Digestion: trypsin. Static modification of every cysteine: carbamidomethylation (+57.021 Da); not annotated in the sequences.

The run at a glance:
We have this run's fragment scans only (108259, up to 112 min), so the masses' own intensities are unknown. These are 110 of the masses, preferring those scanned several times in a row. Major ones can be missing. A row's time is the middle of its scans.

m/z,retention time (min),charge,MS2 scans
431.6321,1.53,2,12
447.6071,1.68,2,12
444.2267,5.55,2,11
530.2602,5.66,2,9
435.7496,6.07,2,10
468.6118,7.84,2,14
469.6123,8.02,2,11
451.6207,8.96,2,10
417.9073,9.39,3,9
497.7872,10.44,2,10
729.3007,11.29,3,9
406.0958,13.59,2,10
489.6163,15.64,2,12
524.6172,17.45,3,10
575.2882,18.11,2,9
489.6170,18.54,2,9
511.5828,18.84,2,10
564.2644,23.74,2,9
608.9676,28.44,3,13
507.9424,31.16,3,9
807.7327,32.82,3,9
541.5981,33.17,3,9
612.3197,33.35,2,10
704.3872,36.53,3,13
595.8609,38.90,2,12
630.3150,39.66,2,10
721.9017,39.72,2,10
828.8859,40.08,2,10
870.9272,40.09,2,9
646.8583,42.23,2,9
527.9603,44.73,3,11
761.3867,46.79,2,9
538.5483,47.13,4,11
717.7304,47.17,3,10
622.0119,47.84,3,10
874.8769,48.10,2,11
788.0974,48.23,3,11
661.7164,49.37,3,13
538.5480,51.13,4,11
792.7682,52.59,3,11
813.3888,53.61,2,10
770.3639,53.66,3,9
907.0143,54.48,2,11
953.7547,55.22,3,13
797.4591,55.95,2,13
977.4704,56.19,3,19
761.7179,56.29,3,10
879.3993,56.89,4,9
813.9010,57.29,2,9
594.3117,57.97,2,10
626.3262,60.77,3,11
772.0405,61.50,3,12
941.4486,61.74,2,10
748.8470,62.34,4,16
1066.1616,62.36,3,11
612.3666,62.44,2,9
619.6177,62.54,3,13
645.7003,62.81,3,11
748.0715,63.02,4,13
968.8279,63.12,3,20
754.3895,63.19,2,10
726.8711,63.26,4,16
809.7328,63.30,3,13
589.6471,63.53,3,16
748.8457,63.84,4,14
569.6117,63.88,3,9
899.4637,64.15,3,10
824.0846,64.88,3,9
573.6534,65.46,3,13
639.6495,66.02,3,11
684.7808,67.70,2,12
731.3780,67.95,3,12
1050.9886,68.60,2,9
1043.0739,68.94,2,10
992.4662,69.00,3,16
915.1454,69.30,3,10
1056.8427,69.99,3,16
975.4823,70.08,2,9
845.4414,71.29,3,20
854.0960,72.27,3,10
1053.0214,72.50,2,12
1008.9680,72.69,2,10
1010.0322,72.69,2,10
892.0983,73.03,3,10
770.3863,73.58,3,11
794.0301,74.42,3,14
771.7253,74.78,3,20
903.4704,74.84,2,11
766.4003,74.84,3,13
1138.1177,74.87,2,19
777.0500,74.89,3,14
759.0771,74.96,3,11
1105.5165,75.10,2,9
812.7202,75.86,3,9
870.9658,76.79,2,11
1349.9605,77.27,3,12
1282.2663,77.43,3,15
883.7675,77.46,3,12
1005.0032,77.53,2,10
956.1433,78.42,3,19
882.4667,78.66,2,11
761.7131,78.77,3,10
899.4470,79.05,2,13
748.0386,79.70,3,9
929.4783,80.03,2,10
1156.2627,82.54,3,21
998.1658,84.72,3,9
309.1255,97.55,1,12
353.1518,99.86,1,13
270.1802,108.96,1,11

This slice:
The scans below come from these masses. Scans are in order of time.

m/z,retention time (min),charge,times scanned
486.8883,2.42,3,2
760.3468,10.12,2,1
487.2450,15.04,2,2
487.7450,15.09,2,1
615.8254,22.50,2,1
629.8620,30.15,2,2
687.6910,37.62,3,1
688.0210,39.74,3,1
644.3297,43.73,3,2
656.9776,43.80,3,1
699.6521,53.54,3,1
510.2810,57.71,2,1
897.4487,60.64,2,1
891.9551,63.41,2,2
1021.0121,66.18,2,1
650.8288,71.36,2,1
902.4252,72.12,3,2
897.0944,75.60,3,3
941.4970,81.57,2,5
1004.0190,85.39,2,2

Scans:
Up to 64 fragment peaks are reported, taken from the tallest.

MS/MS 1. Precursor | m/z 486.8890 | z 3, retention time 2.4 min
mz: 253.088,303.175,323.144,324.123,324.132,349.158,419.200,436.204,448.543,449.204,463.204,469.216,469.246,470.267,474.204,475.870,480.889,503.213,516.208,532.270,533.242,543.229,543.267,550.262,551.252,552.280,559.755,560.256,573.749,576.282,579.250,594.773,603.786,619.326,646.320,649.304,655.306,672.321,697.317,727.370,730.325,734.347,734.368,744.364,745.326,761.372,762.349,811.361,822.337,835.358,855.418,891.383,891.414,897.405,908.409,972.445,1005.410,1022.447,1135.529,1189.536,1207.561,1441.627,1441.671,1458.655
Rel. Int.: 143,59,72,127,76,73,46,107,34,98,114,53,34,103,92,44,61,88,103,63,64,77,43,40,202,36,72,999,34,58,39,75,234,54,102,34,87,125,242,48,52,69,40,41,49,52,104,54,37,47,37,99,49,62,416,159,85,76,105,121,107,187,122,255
Best hit: DHALNPNHPCQR
Match confidence: 99%
What each peak is: y4 = 560.26 | y7 = 908.41 | p = 1458.66 | y5 = 697.32 | y10 2+ = 603.79 | b5 = 551.25 | b2 = 253.09 | y11 2+ = 672.32 | y10-NH3 = 1189.54 | y3 = 463.20 | y9 = 1135.53 | b7 = 762.35 | y7-NH3 = 891.38 | y8-NH3 2+ = 503.21 | y8-NH3 = 1005.41 | y4-NH3 = 543.23 | y8 = 1022.45 | b3 = 324.13 | y5 2+ = 349.16 | y9-NH3 2+ = 559.76 | a7 = 734.35 | b5-H2O = 533.24 | p-H2O 3+ = 480.89 | y2 = 303.18 | y6 = 811.36 | b7-NH3 = 745.33 | b4-H2O = 419.20

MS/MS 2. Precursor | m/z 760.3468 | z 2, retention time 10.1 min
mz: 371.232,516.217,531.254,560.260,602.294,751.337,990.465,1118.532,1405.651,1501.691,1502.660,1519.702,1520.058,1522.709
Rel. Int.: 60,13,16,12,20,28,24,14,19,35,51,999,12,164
Best hit: NTWNENKDELEK
Match confidence: 90%
What each peak is: p = 1519.70 | y3-H2O = 371.23 | p-H2O 2+ = 751.34 | y11 = 1405.65 | y9 = 1118.53 | b4 = 516.22

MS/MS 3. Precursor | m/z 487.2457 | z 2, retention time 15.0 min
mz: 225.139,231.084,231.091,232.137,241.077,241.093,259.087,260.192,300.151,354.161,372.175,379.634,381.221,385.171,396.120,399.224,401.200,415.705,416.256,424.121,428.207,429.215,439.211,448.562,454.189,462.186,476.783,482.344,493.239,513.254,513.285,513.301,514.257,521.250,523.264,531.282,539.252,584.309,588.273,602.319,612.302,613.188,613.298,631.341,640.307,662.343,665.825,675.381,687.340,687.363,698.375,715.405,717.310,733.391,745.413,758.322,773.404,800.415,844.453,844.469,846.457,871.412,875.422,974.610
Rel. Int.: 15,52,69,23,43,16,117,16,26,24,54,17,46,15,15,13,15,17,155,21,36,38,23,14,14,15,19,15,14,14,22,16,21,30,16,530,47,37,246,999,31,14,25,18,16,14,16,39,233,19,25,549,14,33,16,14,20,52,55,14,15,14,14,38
Best hit: EEIADQIR
Match confidence: 90%
What each peak is: y5 = 602.32 | y6 = 715.41 | y4 = 531.28 | y3 = 416.26 | b2 = 259.09 | a2 = 231.09 | y7 = 844.45 | b3 = 372.18 | b2-H2O = 241.08 | y5-H2O = 584.31 | int(IADQ) = 428.21 | int(IAD) = 300.15 | y6-NH3 = 698.38 | b3-H2O = 354.16 | y4-H2O = 513.29 | y4-NH3 = 514.26 | y3-NH3 = 399.22

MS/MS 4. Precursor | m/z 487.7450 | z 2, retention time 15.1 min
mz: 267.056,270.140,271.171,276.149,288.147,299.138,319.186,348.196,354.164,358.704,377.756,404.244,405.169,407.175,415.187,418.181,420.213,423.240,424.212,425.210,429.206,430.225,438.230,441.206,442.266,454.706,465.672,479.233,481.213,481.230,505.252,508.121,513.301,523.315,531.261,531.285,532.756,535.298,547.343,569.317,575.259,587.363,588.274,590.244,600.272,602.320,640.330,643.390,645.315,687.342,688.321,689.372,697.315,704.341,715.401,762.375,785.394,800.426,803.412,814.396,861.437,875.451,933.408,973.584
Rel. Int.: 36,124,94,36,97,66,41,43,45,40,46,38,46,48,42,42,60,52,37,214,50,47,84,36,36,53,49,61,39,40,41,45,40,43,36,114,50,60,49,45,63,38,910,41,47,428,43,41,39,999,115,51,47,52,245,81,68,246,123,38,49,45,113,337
Best hit: EEIADQIR at M+1
Match confidence: 50%
Not ruled out: SSIVYYSR (confidence 25%)
Different peptides fit this precursor.
What each peak is, taking the likeliest candidate: y5 = 602.32 | y6 = 715.40 | b4-H2O = 425.21 | y4 = 531.29 | b3-H2O = 354.16

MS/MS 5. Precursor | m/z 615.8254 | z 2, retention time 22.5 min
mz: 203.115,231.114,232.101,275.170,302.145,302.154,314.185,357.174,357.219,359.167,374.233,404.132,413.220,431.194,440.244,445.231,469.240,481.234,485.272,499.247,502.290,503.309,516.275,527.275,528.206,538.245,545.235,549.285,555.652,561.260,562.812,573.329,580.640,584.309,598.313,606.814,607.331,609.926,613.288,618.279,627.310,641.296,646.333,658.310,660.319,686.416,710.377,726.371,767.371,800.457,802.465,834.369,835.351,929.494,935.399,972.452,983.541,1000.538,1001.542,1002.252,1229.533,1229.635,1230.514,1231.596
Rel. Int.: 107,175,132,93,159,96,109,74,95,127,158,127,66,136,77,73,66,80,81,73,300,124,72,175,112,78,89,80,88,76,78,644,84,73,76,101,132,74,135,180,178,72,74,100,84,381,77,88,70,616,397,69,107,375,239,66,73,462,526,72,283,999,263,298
Best hit: MVAENLAQVQK
Match confidence: 99%
What each peak is: y5 = 573.33 | y7 = 800.46 | y9 isotope = 1001.54 | y9 = 1000.54 | y6 = 686.42 | y8 = 929.49 | y4 = 502.29 | b2 = 231.11 | y3 = 374.23 | b4 = 431.19 | b5-NH3 = 528.21 | p-H2O 2+ = 606.81 | b6 = 658.31 | b3 = 302.15 | y2 = 275.17 | b5 = 545.24 | y4-NH3 = 485.27 | int(ENL) = 357.17 | b6-NH3 = 641.30

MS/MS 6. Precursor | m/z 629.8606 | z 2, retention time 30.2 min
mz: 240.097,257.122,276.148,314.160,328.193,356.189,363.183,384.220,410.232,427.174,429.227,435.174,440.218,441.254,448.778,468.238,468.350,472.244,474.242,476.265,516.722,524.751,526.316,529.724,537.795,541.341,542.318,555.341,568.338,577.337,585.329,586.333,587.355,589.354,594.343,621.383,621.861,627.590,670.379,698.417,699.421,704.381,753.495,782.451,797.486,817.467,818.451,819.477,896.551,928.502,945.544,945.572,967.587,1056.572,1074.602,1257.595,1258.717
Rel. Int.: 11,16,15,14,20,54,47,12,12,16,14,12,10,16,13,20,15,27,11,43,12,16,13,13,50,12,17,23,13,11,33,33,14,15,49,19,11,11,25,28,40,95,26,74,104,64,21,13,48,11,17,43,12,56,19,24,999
Best hit: AIEKLDIISEK
Match confidence: 99%
What each peak is: p = 1258.72 | y6 = 704.38 | y7 = 817.47 | y10 2+ = 594.34 | b8 = 896.55 | y3 = 363.18 | y4 = 476.27 | y8 = 945.57 | b6 = 670.38 | b5 = 555.34 | y9 = 1074.60 | y5 = 589.35 | b8 2+ = 448.78

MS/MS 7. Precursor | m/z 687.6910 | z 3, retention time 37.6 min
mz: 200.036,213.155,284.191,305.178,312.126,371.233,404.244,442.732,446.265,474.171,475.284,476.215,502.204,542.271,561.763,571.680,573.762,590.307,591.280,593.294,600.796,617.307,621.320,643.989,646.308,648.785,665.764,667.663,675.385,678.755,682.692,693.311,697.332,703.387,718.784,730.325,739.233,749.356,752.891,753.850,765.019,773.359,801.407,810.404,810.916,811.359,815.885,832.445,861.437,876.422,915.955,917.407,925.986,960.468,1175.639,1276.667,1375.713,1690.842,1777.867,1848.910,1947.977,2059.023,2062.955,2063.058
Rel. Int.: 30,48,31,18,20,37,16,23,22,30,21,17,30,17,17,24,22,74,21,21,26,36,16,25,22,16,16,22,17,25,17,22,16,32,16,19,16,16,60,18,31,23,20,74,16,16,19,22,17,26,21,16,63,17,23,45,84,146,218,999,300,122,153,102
Best hit: IVASADEVTDKTQLDASGLK
Match confidence: 99%
What each peak is: y18 = 1848.91 | y19 = 1947.98 | y17 = 1777.87 | y16 = 1690.84 | y6 = 590.31 | y15 2+ = 810.40 | y14 2+ = 752.89 | b2 = 213.16 | y12 = 1276.67 | y7 = 703.39 | b3 = 284.19 | y5 = 475.28 | y18-H2O 2+ = 915.96 | y17 3+ = 593.29 | y15-H2O 2+ = 801.41 | y4 = 404.24

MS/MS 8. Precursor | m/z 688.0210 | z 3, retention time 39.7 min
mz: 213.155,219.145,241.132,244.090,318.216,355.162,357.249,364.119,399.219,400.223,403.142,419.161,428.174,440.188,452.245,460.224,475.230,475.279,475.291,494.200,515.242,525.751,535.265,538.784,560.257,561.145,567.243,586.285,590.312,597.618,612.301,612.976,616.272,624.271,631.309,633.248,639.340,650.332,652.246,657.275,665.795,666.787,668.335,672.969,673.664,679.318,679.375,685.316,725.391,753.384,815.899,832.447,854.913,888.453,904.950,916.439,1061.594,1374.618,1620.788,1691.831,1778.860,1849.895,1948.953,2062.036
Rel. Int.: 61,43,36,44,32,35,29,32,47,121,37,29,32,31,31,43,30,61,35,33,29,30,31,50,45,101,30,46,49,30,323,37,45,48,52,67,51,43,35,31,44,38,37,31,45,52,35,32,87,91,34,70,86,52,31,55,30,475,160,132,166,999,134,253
Relative to scan 7, this peptide measures about 0.99 Da heavier. The peaks in common include scan 7's y5 and y6. Shifted by that mass, divided by the ion's charge: scan 7's y14 2+ to 753.38, y16 to 1691.83, y17 to 1778.86, y18 to 1849.90, y19 to 1948.95.
Best hit: IVASADEVTDKTQ(deam)LDASGLK
Match confidence: 98%
What each peak is: y18 = 1849.90 | p = 2062.04 | y17 = 1778.86 | y15 = 1620.79 | y19 = 1948.95 | y16 = 1691.83 | y14 2+ = 753.38 | y8 = 832.45 | y18-H2O 2+ = 916.44 | y12 2+ = 639.34 | y6 = 590.31 | int(SADE) = 403.14 | y5 = 475.29 | y10 = 1061.59

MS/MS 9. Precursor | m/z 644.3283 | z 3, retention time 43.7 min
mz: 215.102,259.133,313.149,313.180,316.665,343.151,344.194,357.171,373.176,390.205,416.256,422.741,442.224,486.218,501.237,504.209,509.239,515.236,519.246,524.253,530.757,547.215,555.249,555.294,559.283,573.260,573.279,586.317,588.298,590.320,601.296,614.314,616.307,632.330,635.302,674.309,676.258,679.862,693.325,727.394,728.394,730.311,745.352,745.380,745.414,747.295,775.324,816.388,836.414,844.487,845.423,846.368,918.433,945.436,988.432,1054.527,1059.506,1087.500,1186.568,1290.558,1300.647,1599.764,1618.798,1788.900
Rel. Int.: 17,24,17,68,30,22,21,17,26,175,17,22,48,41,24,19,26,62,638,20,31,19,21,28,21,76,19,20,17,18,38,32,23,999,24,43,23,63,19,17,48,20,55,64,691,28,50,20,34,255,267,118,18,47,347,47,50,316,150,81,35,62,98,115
Best hit: AAVAEMKDGDVVLLENTR
Match confidence: 99%
What each peak is: y5 = 632.33 | y6 = 745.41 | y4 = 519.25 | b10 = 988.43 | b11 = 1087.50 | y15 2+ = 845.42 | y7 = 844.49 | y3 = 390.21 | b12 = 1186.57 | y16 = 1788.90 | y14 = 1618.80 | b6 = 573.26 | b4 = 313.18 | y13 2+ = 745.38 | y12 2+ = 679.86 | a11 = 1059.51 | b5 = 442.22 | y6-NH3 = 728.39 | y15-H2O 2+ = 836.41 | y5-H2O = 614.31 | y5 2+ = 316.67 | y3-NH3 = 373.18 | y4-H2O = 501.24 | y7 2+ = 422.74 | b6-H2O = 555.25 | b8 = 816.39 | int(EMKD) = 504.21 | int(DV) = 215.10 | y6-H2O = 727.39

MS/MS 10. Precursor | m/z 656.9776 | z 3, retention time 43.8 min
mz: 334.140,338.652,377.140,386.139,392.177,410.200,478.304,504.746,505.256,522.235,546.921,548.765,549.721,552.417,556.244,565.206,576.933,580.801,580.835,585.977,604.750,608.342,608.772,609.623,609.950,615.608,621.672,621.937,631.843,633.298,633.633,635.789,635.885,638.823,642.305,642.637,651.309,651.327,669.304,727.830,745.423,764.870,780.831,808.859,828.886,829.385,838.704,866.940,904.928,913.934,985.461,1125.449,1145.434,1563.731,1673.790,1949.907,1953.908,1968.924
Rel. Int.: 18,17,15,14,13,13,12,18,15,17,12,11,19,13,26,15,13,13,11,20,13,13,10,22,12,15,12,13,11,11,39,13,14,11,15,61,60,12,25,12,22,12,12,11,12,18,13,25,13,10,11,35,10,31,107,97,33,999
Best hit: AAVAEMKDGDVVLLENTR with a calcium ion in place of two protons (+37.947 Da); the site is not settled
Match confidence: 40%
What each peak is: p = 1968.92 | p-NH3 3+ = 651.31 | b11 = 1125.45 | b13 2+ = 669.30 | y16 3+ = 609.62 | y6 = 745.42 | y14 2+ isotope = 829.39 | y16-H2O 2+ = 904.93 | y14 2+ = 828.89 | y9 2+ = 548.77 | y16 2+ = 913.93

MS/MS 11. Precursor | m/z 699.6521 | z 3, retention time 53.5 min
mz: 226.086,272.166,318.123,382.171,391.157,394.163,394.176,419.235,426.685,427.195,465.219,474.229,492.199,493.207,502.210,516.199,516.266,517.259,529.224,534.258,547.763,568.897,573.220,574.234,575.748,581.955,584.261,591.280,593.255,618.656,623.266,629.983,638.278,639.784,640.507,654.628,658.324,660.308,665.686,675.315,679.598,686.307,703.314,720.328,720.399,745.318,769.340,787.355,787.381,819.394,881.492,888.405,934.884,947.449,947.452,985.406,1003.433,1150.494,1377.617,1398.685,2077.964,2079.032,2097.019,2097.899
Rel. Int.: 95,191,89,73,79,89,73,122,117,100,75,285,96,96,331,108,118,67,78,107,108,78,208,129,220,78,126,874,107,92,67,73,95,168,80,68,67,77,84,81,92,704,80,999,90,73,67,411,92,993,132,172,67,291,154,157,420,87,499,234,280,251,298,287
Best hit: RDEDGITTDFQVEGDFPR
Match confidence: 99%
What each peak is: y6 = 720.33 | y7 = 819.39 | y5 = 591.28 | b6 = 686.31 | b12 = 1377.62 | b9 = 1003.43 | b7 = 787.36 | b9 2+ = 502.21 | y8 2+ = 474.23 | b10 2+ = 575.75 | b5 = 573.22 | y2 = 272.17 | b8 = 888.41 | b11 2+ = 639.78 | b9-H2O = 985.41 | y8 = 947.45 | y3 = 419.24 | b4 = 516.20 | y9 2+ = 547.76 | y4 = 534.26 | b9-H2O 2+ = 493.21 | b10 = 1150.49 | y6-NH3 = 703.31 | int(DFQ) = 391.16 | y8-H2O 2+ = 465.22 | b7 2+ = 394.18 | b13-NH3 2+ = 745.32 | b7-H2O = 769.34

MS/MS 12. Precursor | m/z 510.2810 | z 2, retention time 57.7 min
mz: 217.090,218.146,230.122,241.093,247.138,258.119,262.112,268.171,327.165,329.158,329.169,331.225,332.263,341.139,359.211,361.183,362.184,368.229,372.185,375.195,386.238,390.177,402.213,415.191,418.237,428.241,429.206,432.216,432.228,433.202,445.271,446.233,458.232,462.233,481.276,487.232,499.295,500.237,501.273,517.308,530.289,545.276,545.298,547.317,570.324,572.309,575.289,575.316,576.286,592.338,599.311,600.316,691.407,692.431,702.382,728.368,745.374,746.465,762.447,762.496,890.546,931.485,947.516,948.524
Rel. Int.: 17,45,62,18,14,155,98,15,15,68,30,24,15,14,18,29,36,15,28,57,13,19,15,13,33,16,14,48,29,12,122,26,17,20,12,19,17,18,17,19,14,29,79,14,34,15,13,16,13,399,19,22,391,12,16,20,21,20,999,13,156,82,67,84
Best hit: AWAVFNLAK
Match confidence: 99%
What each peak is: y7 = 762.45 | y5 = 592.34 | y6 = 691.41 | b2 = 258.12 | y4 = 445.27 | y8 = 948.52 | y8-NH3 = 931.49 | b3 = 329.16 | a2 = 230.12 | int(FNL) = 375.20 | int(AVFN) = 432.22 | y2 = 218.15 | int(VFN) = 361.18 | int(FNLA) = 446.23 | y3 = 331.23 | p-H2O 2+ = 501.27 | y5-NH3 = 575.32 | y4-NH3 = 428.24 | b5 = 575.29

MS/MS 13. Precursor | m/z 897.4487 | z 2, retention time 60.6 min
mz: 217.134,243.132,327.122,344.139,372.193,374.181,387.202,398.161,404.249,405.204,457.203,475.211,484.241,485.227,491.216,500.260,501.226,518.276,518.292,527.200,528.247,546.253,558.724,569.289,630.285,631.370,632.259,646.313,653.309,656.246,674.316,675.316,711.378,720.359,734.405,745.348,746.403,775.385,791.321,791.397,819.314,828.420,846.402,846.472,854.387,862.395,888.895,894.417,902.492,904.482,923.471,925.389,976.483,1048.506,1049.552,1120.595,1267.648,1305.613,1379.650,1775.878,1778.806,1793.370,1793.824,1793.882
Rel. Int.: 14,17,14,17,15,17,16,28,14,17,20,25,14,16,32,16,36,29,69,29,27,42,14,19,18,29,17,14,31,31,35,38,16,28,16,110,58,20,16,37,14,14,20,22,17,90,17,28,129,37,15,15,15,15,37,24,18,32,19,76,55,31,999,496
Best hit: MIETAQAFGVDIGGSGIK
Match confidence: 99%
What each peak is: y10 = 902.49 | b7 = 745.35 | y6 = 518.29 | y8 = 746.40 | b5 = 546.25 | y11 = 1049.55 | b6 = 674.32 | y7 = 631.37 | b5-H2O = 528.25 | y12 = 1120.60 | y16 2+ = 775.39 | b4-H2O = 457.20 | b3 = 374.18 | b10 = 1048.51 | y4 = 404.25 | a2 = 217.13

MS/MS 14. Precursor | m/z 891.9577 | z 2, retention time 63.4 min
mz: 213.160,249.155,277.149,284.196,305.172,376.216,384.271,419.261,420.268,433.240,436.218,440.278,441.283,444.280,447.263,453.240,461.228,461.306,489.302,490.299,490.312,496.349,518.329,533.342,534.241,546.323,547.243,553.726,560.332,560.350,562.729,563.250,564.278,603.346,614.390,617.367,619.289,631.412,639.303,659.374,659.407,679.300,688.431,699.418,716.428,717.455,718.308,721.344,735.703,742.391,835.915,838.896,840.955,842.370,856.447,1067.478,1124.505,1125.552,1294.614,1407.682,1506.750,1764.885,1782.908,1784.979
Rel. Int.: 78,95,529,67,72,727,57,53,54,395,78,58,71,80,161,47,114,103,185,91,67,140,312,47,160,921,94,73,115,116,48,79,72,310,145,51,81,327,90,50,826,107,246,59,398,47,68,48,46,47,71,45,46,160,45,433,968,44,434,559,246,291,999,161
Best hit: IYVIGIGPGAYDQMTGK
Match confidence: 99%
What each peak is: y11 = 1124.51 | b5 = 546.32 | b6 = 659.41 | b3 = 376.22 | y14 = 1407.68 | b2 = 277.15 | y13 = 1294.61 | y10 = 1067.48 | b7 = 716.43 | int(YVIG) = 433.24 | a6 = 631.41 | a5 = 518.33 | y15 = 1506.75 | a7 = 688.43 | b4 = 489.30 | y7 = 842.37 | y10 2+ = 534.24 | y6 = 679.30 | a4 = 461.31 | a2 = 249.16 | y5-NH3 = 547.24 | y12 2+ = 619.29 | y4 = 436.22 | y5 = 564.28 | int(IGI) = 284.20

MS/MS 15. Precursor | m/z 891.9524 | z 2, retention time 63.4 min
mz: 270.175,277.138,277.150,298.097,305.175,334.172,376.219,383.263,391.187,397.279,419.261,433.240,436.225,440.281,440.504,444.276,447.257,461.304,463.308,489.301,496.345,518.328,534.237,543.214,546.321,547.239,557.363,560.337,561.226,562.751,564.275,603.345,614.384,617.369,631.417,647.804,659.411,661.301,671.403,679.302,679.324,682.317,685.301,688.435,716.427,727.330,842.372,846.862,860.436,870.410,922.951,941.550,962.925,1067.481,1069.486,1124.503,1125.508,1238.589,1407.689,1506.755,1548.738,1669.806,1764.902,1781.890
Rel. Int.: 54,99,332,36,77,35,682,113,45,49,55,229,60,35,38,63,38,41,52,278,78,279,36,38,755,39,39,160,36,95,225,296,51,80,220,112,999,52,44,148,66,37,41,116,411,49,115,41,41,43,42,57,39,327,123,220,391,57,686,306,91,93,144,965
Same precursor as scan 14 and at about the same time. The peaks in common include that scan's y5, y6, y7, y10, y10 2+, y11, y14 and y15.
Best hit: IYVIGIGPGAYDQMTGK
Match confidence: 99%
What each peak is: b6 = 659.41 | b5 = 546.32 | y14 = 1407.69 | b3 = 376.22 | b7 = 716.43 | b2 = 277.15 | y10 = 1067.48 | y15 = 1506.76 | a5 = 518.33 | b4 = 489.30 | int(YVIG) = 433.24 | y5 = 564.28 | y11 = 1124.50 | a6 = 631.42 | y6 = 679.30 | a7 = 688.44 | y7 = 842.37 | int(VIGI) = 383.26 | y13 2+ = 647.80 | y11 2+ = 562.75 | y16 = 1669.81 | y3 = 305.18 | y4 = 436.23 | b10 = 941.55 | y6-H2O = 661.30 | y10 2+ = 534.24

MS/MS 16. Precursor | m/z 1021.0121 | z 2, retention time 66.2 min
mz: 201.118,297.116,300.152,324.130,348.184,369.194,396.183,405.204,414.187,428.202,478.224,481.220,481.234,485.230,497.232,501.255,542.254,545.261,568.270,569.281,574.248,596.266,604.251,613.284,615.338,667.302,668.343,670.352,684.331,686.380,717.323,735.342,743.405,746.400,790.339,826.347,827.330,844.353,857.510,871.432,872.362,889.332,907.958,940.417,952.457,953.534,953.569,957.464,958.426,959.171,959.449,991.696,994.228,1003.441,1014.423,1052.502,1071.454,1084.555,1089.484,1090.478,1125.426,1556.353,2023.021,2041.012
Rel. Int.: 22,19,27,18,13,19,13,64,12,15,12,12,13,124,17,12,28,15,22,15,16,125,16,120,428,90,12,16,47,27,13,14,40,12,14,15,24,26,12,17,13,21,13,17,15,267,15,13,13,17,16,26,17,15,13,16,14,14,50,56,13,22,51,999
Best hit: DLANAGAACIMPLGAPIGSNK
Match confidence: 99%
What each peak is: p = 2041.01 | y6 = 615.34 | y10 = 953.53 | b7-NH3 = 596.27 | b5 = 485.23 | b7 = 613.28 | b8-NH3 = 667.30 | y4 = 405.20 | b8 = 684.33 | y8 = 743.41 | b6 = 542.25 | b3 = 300.15 | y7 = 686.38 | b9 = 844.35 | b9-NH3 = 827.33 | a2 = 201.12 | y18 2+ = 871.43 | b10-NH3 = 940.42 | y13-H2O 2+ = 670.35 | b9-H2O = 826.35 | b11-NH3 = 1071.45 | y11 = 1084.56 | y3 = 348.18 | b4-H2O = 396.18 | b4 = 414.19 | y5-NH3 = 501.26

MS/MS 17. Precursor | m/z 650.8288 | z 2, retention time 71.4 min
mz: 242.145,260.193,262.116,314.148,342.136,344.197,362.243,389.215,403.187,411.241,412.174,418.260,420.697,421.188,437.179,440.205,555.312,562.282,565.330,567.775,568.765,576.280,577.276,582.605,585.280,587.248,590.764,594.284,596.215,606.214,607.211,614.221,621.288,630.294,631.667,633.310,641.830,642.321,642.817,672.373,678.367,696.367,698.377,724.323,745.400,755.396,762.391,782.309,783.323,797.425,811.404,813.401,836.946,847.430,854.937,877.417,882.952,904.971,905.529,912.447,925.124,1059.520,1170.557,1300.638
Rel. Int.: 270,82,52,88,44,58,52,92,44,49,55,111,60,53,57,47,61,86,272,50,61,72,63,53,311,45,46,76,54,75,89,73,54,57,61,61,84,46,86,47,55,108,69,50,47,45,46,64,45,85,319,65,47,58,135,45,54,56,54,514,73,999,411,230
Best hit: LQFTDMFGTLK
Match confidence: 99%
What each peak is: y9 = 1059.52 | y8 = 912.45 | y10-NH3 = 1170.56 | y7 = 811.40 | y10-H2O 2+ = 585.28 | y5 = 565.33 | b2 = 242.15 | y4 = 418.26 | y6 = 696.37 | b3 = 389.22 | p-H2O 2+ = 641.83 | y2 = 260.19 | y10 2+ = 594.28 | int(MFGT) = 437.18 | y6-H2O = 678.37 | p-NH3 2+ = 642.32

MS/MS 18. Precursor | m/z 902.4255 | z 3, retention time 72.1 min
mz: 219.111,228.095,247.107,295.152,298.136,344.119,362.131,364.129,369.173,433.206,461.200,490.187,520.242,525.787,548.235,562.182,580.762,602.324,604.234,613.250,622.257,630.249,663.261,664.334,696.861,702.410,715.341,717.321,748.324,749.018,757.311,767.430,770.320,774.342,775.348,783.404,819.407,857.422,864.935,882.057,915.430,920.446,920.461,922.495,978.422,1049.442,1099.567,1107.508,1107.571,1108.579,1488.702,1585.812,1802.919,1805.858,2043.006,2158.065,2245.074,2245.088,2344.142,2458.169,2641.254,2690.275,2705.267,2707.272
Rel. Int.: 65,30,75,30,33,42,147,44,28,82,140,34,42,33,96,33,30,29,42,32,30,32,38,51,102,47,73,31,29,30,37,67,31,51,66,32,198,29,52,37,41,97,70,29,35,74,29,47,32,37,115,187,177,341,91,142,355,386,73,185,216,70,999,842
Best hit: M(ox)VDVSDDSLYTAWVGSNFKLEGQK
Match confidence: 90%
What each peak is: p = 2705.27 | b20 = 2245.07 | b3 = 362.13 | y19 = 2158.07 | b4 = 461.20 | y12 2+ = 696.86 | b5 = 548.24 | y18 = 2043.01 | a4 = 433.21 | b2 = 247.11 | y21 = 2344.14 | a2 = 219.11 | y6 = 702.41 | b3-H2O = 344.12 | a5 = 520.24 | b6 = 663.26 | y10 isotope = 1108.58 | b9 = 978.42 | b3-CH4SO = 298.14 | y9 2+ = 525.79 | y10 = 1107.57

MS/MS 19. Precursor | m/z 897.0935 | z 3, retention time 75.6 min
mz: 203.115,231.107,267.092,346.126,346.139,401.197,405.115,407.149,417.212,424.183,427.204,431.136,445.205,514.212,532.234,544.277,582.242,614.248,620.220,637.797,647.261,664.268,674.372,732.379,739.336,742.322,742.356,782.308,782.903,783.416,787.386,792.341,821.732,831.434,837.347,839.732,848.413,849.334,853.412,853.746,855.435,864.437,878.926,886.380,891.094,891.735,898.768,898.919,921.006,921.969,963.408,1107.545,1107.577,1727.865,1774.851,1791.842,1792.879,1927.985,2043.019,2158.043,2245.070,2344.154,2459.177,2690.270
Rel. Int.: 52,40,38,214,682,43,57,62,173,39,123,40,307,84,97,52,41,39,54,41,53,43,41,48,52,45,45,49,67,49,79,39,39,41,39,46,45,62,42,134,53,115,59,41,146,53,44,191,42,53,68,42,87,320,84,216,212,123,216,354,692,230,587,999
Relative to scan 18, this peptide measures about 16.00 Da lighter. Recurring here: that scan's y10, y18, y19 and y21. Moved by the same mass: scan 18's b3 to 346.14, b4 to 445.21, b5 to 532.23, b6 to 647.26.
Best hit: MVDVSDDSLYTAWVGSNFKLEGQK
Match confidence: 90%
What each peak is: y20 = 2245.07 | b3 = 346.14 | y22 = 2459.18 | y19 = 2158.04 | y15 = 1727.87 | b4 = 445.21 | y21 = 2344.15 | y18 = 2043.02 | a4 = 417.21 | p-H2O 3+ = 891.09 | y17 = 1927.99 | b4-H2O = 427.20 | y15 2+ = 864.44 | b5 = 532.23 | y10 = 1107.58 | y14 2+ = 782.90 | b8 = 849.33 | b6 = 647.26 | y15-H2O 2+ = 855.44 | y13 2+ = 732.38 | y23 3+ = 853.41

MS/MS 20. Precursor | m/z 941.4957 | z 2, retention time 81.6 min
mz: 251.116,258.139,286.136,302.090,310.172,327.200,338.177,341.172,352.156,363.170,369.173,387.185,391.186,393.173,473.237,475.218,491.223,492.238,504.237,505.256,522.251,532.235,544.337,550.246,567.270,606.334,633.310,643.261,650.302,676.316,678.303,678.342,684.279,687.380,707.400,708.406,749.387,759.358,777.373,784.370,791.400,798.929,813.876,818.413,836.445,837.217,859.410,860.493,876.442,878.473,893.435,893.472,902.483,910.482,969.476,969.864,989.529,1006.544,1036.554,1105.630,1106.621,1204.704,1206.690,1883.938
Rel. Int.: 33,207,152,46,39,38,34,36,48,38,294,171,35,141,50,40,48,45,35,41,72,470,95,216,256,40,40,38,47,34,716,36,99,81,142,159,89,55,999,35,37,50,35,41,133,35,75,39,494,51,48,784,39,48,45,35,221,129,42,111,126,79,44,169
Best hit: no confident match

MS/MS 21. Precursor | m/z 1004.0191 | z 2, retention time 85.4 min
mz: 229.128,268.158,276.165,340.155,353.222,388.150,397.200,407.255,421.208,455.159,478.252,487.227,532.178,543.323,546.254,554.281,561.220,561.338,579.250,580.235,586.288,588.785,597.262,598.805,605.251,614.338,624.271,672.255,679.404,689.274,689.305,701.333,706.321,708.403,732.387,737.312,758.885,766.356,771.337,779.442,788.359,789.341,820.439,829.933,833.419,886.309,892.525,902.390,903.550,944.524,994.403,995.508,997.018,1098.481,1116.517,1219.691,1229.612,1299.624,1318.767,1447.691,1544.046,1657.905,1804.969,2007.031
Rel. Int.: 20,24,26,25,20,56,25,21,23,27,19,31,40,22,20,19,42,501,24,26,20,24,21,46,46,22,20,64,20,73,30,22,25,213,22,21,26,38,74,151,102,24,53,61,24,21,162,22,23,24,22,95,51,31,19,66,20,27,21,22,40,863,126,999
Best hit: SDFPNQVNNVIAFPGIFK
Match confidence: 99%
What each peak is: p = 2007.03 | y15 = 1657.91 | y5 = 561.34 | y6 = 708.40 | y8 = 892.53 | y7 = 779.44 | y16 = 1804.97 | b7 = 788.36 | p-NH3 2+ = 995.51 | b7-NH3 = 771.34 | y11 = 1219.69 | b6-NH3 = 672.26 | b5 = 561.22 | b10-NH3 = 1098.48 | int(FPNQ) = 487.23 | b12 = 1299.62 | b8 = 902.39 | y12 = 1318.77

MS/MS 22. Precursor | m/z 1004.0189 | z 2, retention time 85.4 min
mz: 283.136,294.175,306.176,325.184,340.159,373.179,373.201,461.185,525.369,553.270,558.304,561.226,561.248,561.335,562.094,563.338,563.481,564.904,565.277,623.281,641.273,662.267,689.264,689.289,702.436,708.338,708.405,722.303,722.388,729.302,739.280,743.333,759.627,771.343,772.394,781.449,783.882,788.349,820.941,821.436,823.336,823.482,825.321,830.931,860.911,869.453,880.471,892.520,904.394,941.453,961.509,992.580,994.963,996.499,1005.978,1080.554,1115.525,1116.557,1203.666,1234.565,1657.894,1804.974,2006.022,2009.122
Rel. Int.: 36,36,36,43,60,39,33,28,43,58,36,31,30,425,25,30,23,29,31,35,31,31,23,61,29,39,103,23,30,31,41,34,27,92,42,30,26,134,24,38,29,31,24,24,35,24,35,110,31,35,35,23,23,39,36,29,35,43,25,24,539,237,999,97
The same precursor as scan 21 and at about the same time. Recurring here: that scan's b5, b7, y5, y6, y8, y15 and y16.
Best hit: SDFPNQVNNVIAFPGIFK
Match confidence: 90%
What each peak is: y15 = 1657.89 | y5 = 561.34 | y16 = 1804.97 | b7 = 788.35 | y8 = 892.52 | y6 = 708.41 | b6 = 689.29 | int(PNQ) = 340.16 | int(PNQVN) = 553.27 | y15-NH3 2+ isotope = 821.44 | y2 = 294.18 | b10 = 1115.53 | b5 = 561.23 | y15-NH3 2+ = 820.94

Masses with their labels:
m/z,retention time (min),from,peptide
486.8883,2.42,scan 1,DHALNPNHPCQR
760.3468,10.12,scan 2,NTWNENKDELEK
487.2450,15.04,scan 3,EEIADQIR
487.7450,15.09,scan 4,EEIADQIR at M+1 (uncertain)
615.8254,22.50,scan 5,MVAENLAQVQK
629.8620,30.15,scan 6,AIEKLDIISEK
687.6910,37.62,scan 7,IVASADEVTDKTQLDASGLK
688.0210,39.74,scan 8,IVASADEVTDKTQ(deam)LDASGLK
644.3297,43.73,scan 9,AAVAEMKDGDVVLLENTR
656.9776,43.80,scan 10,AAVAEMKDGDVVLLENTR + a calcium ion in place of two protons (+37.947 Da) (site open) (only a guess)
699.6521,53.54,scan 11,RDEDGITTDFQVEGDFPR
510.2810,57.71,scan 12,AWAVFNLAK
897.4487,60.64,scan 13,MIETAQAFGVDIGGSGIK
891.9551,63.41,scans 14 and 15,IYVIGIGPGAYDQMTGK
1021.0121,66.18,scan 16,DLANAGAACIMPLGAPIGSNK
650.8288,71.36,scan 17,LQFTDMFGTLK
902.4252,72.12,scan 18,M(ox)VDVSDDSLYTAWVGSNFKLEGQK
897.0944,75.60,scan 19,MVDVSDDSLYTAWVGSNFKLEGQK
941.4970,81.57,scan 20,no label
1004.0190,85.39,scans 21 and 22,SDFPNQVNNVIAFPGIFK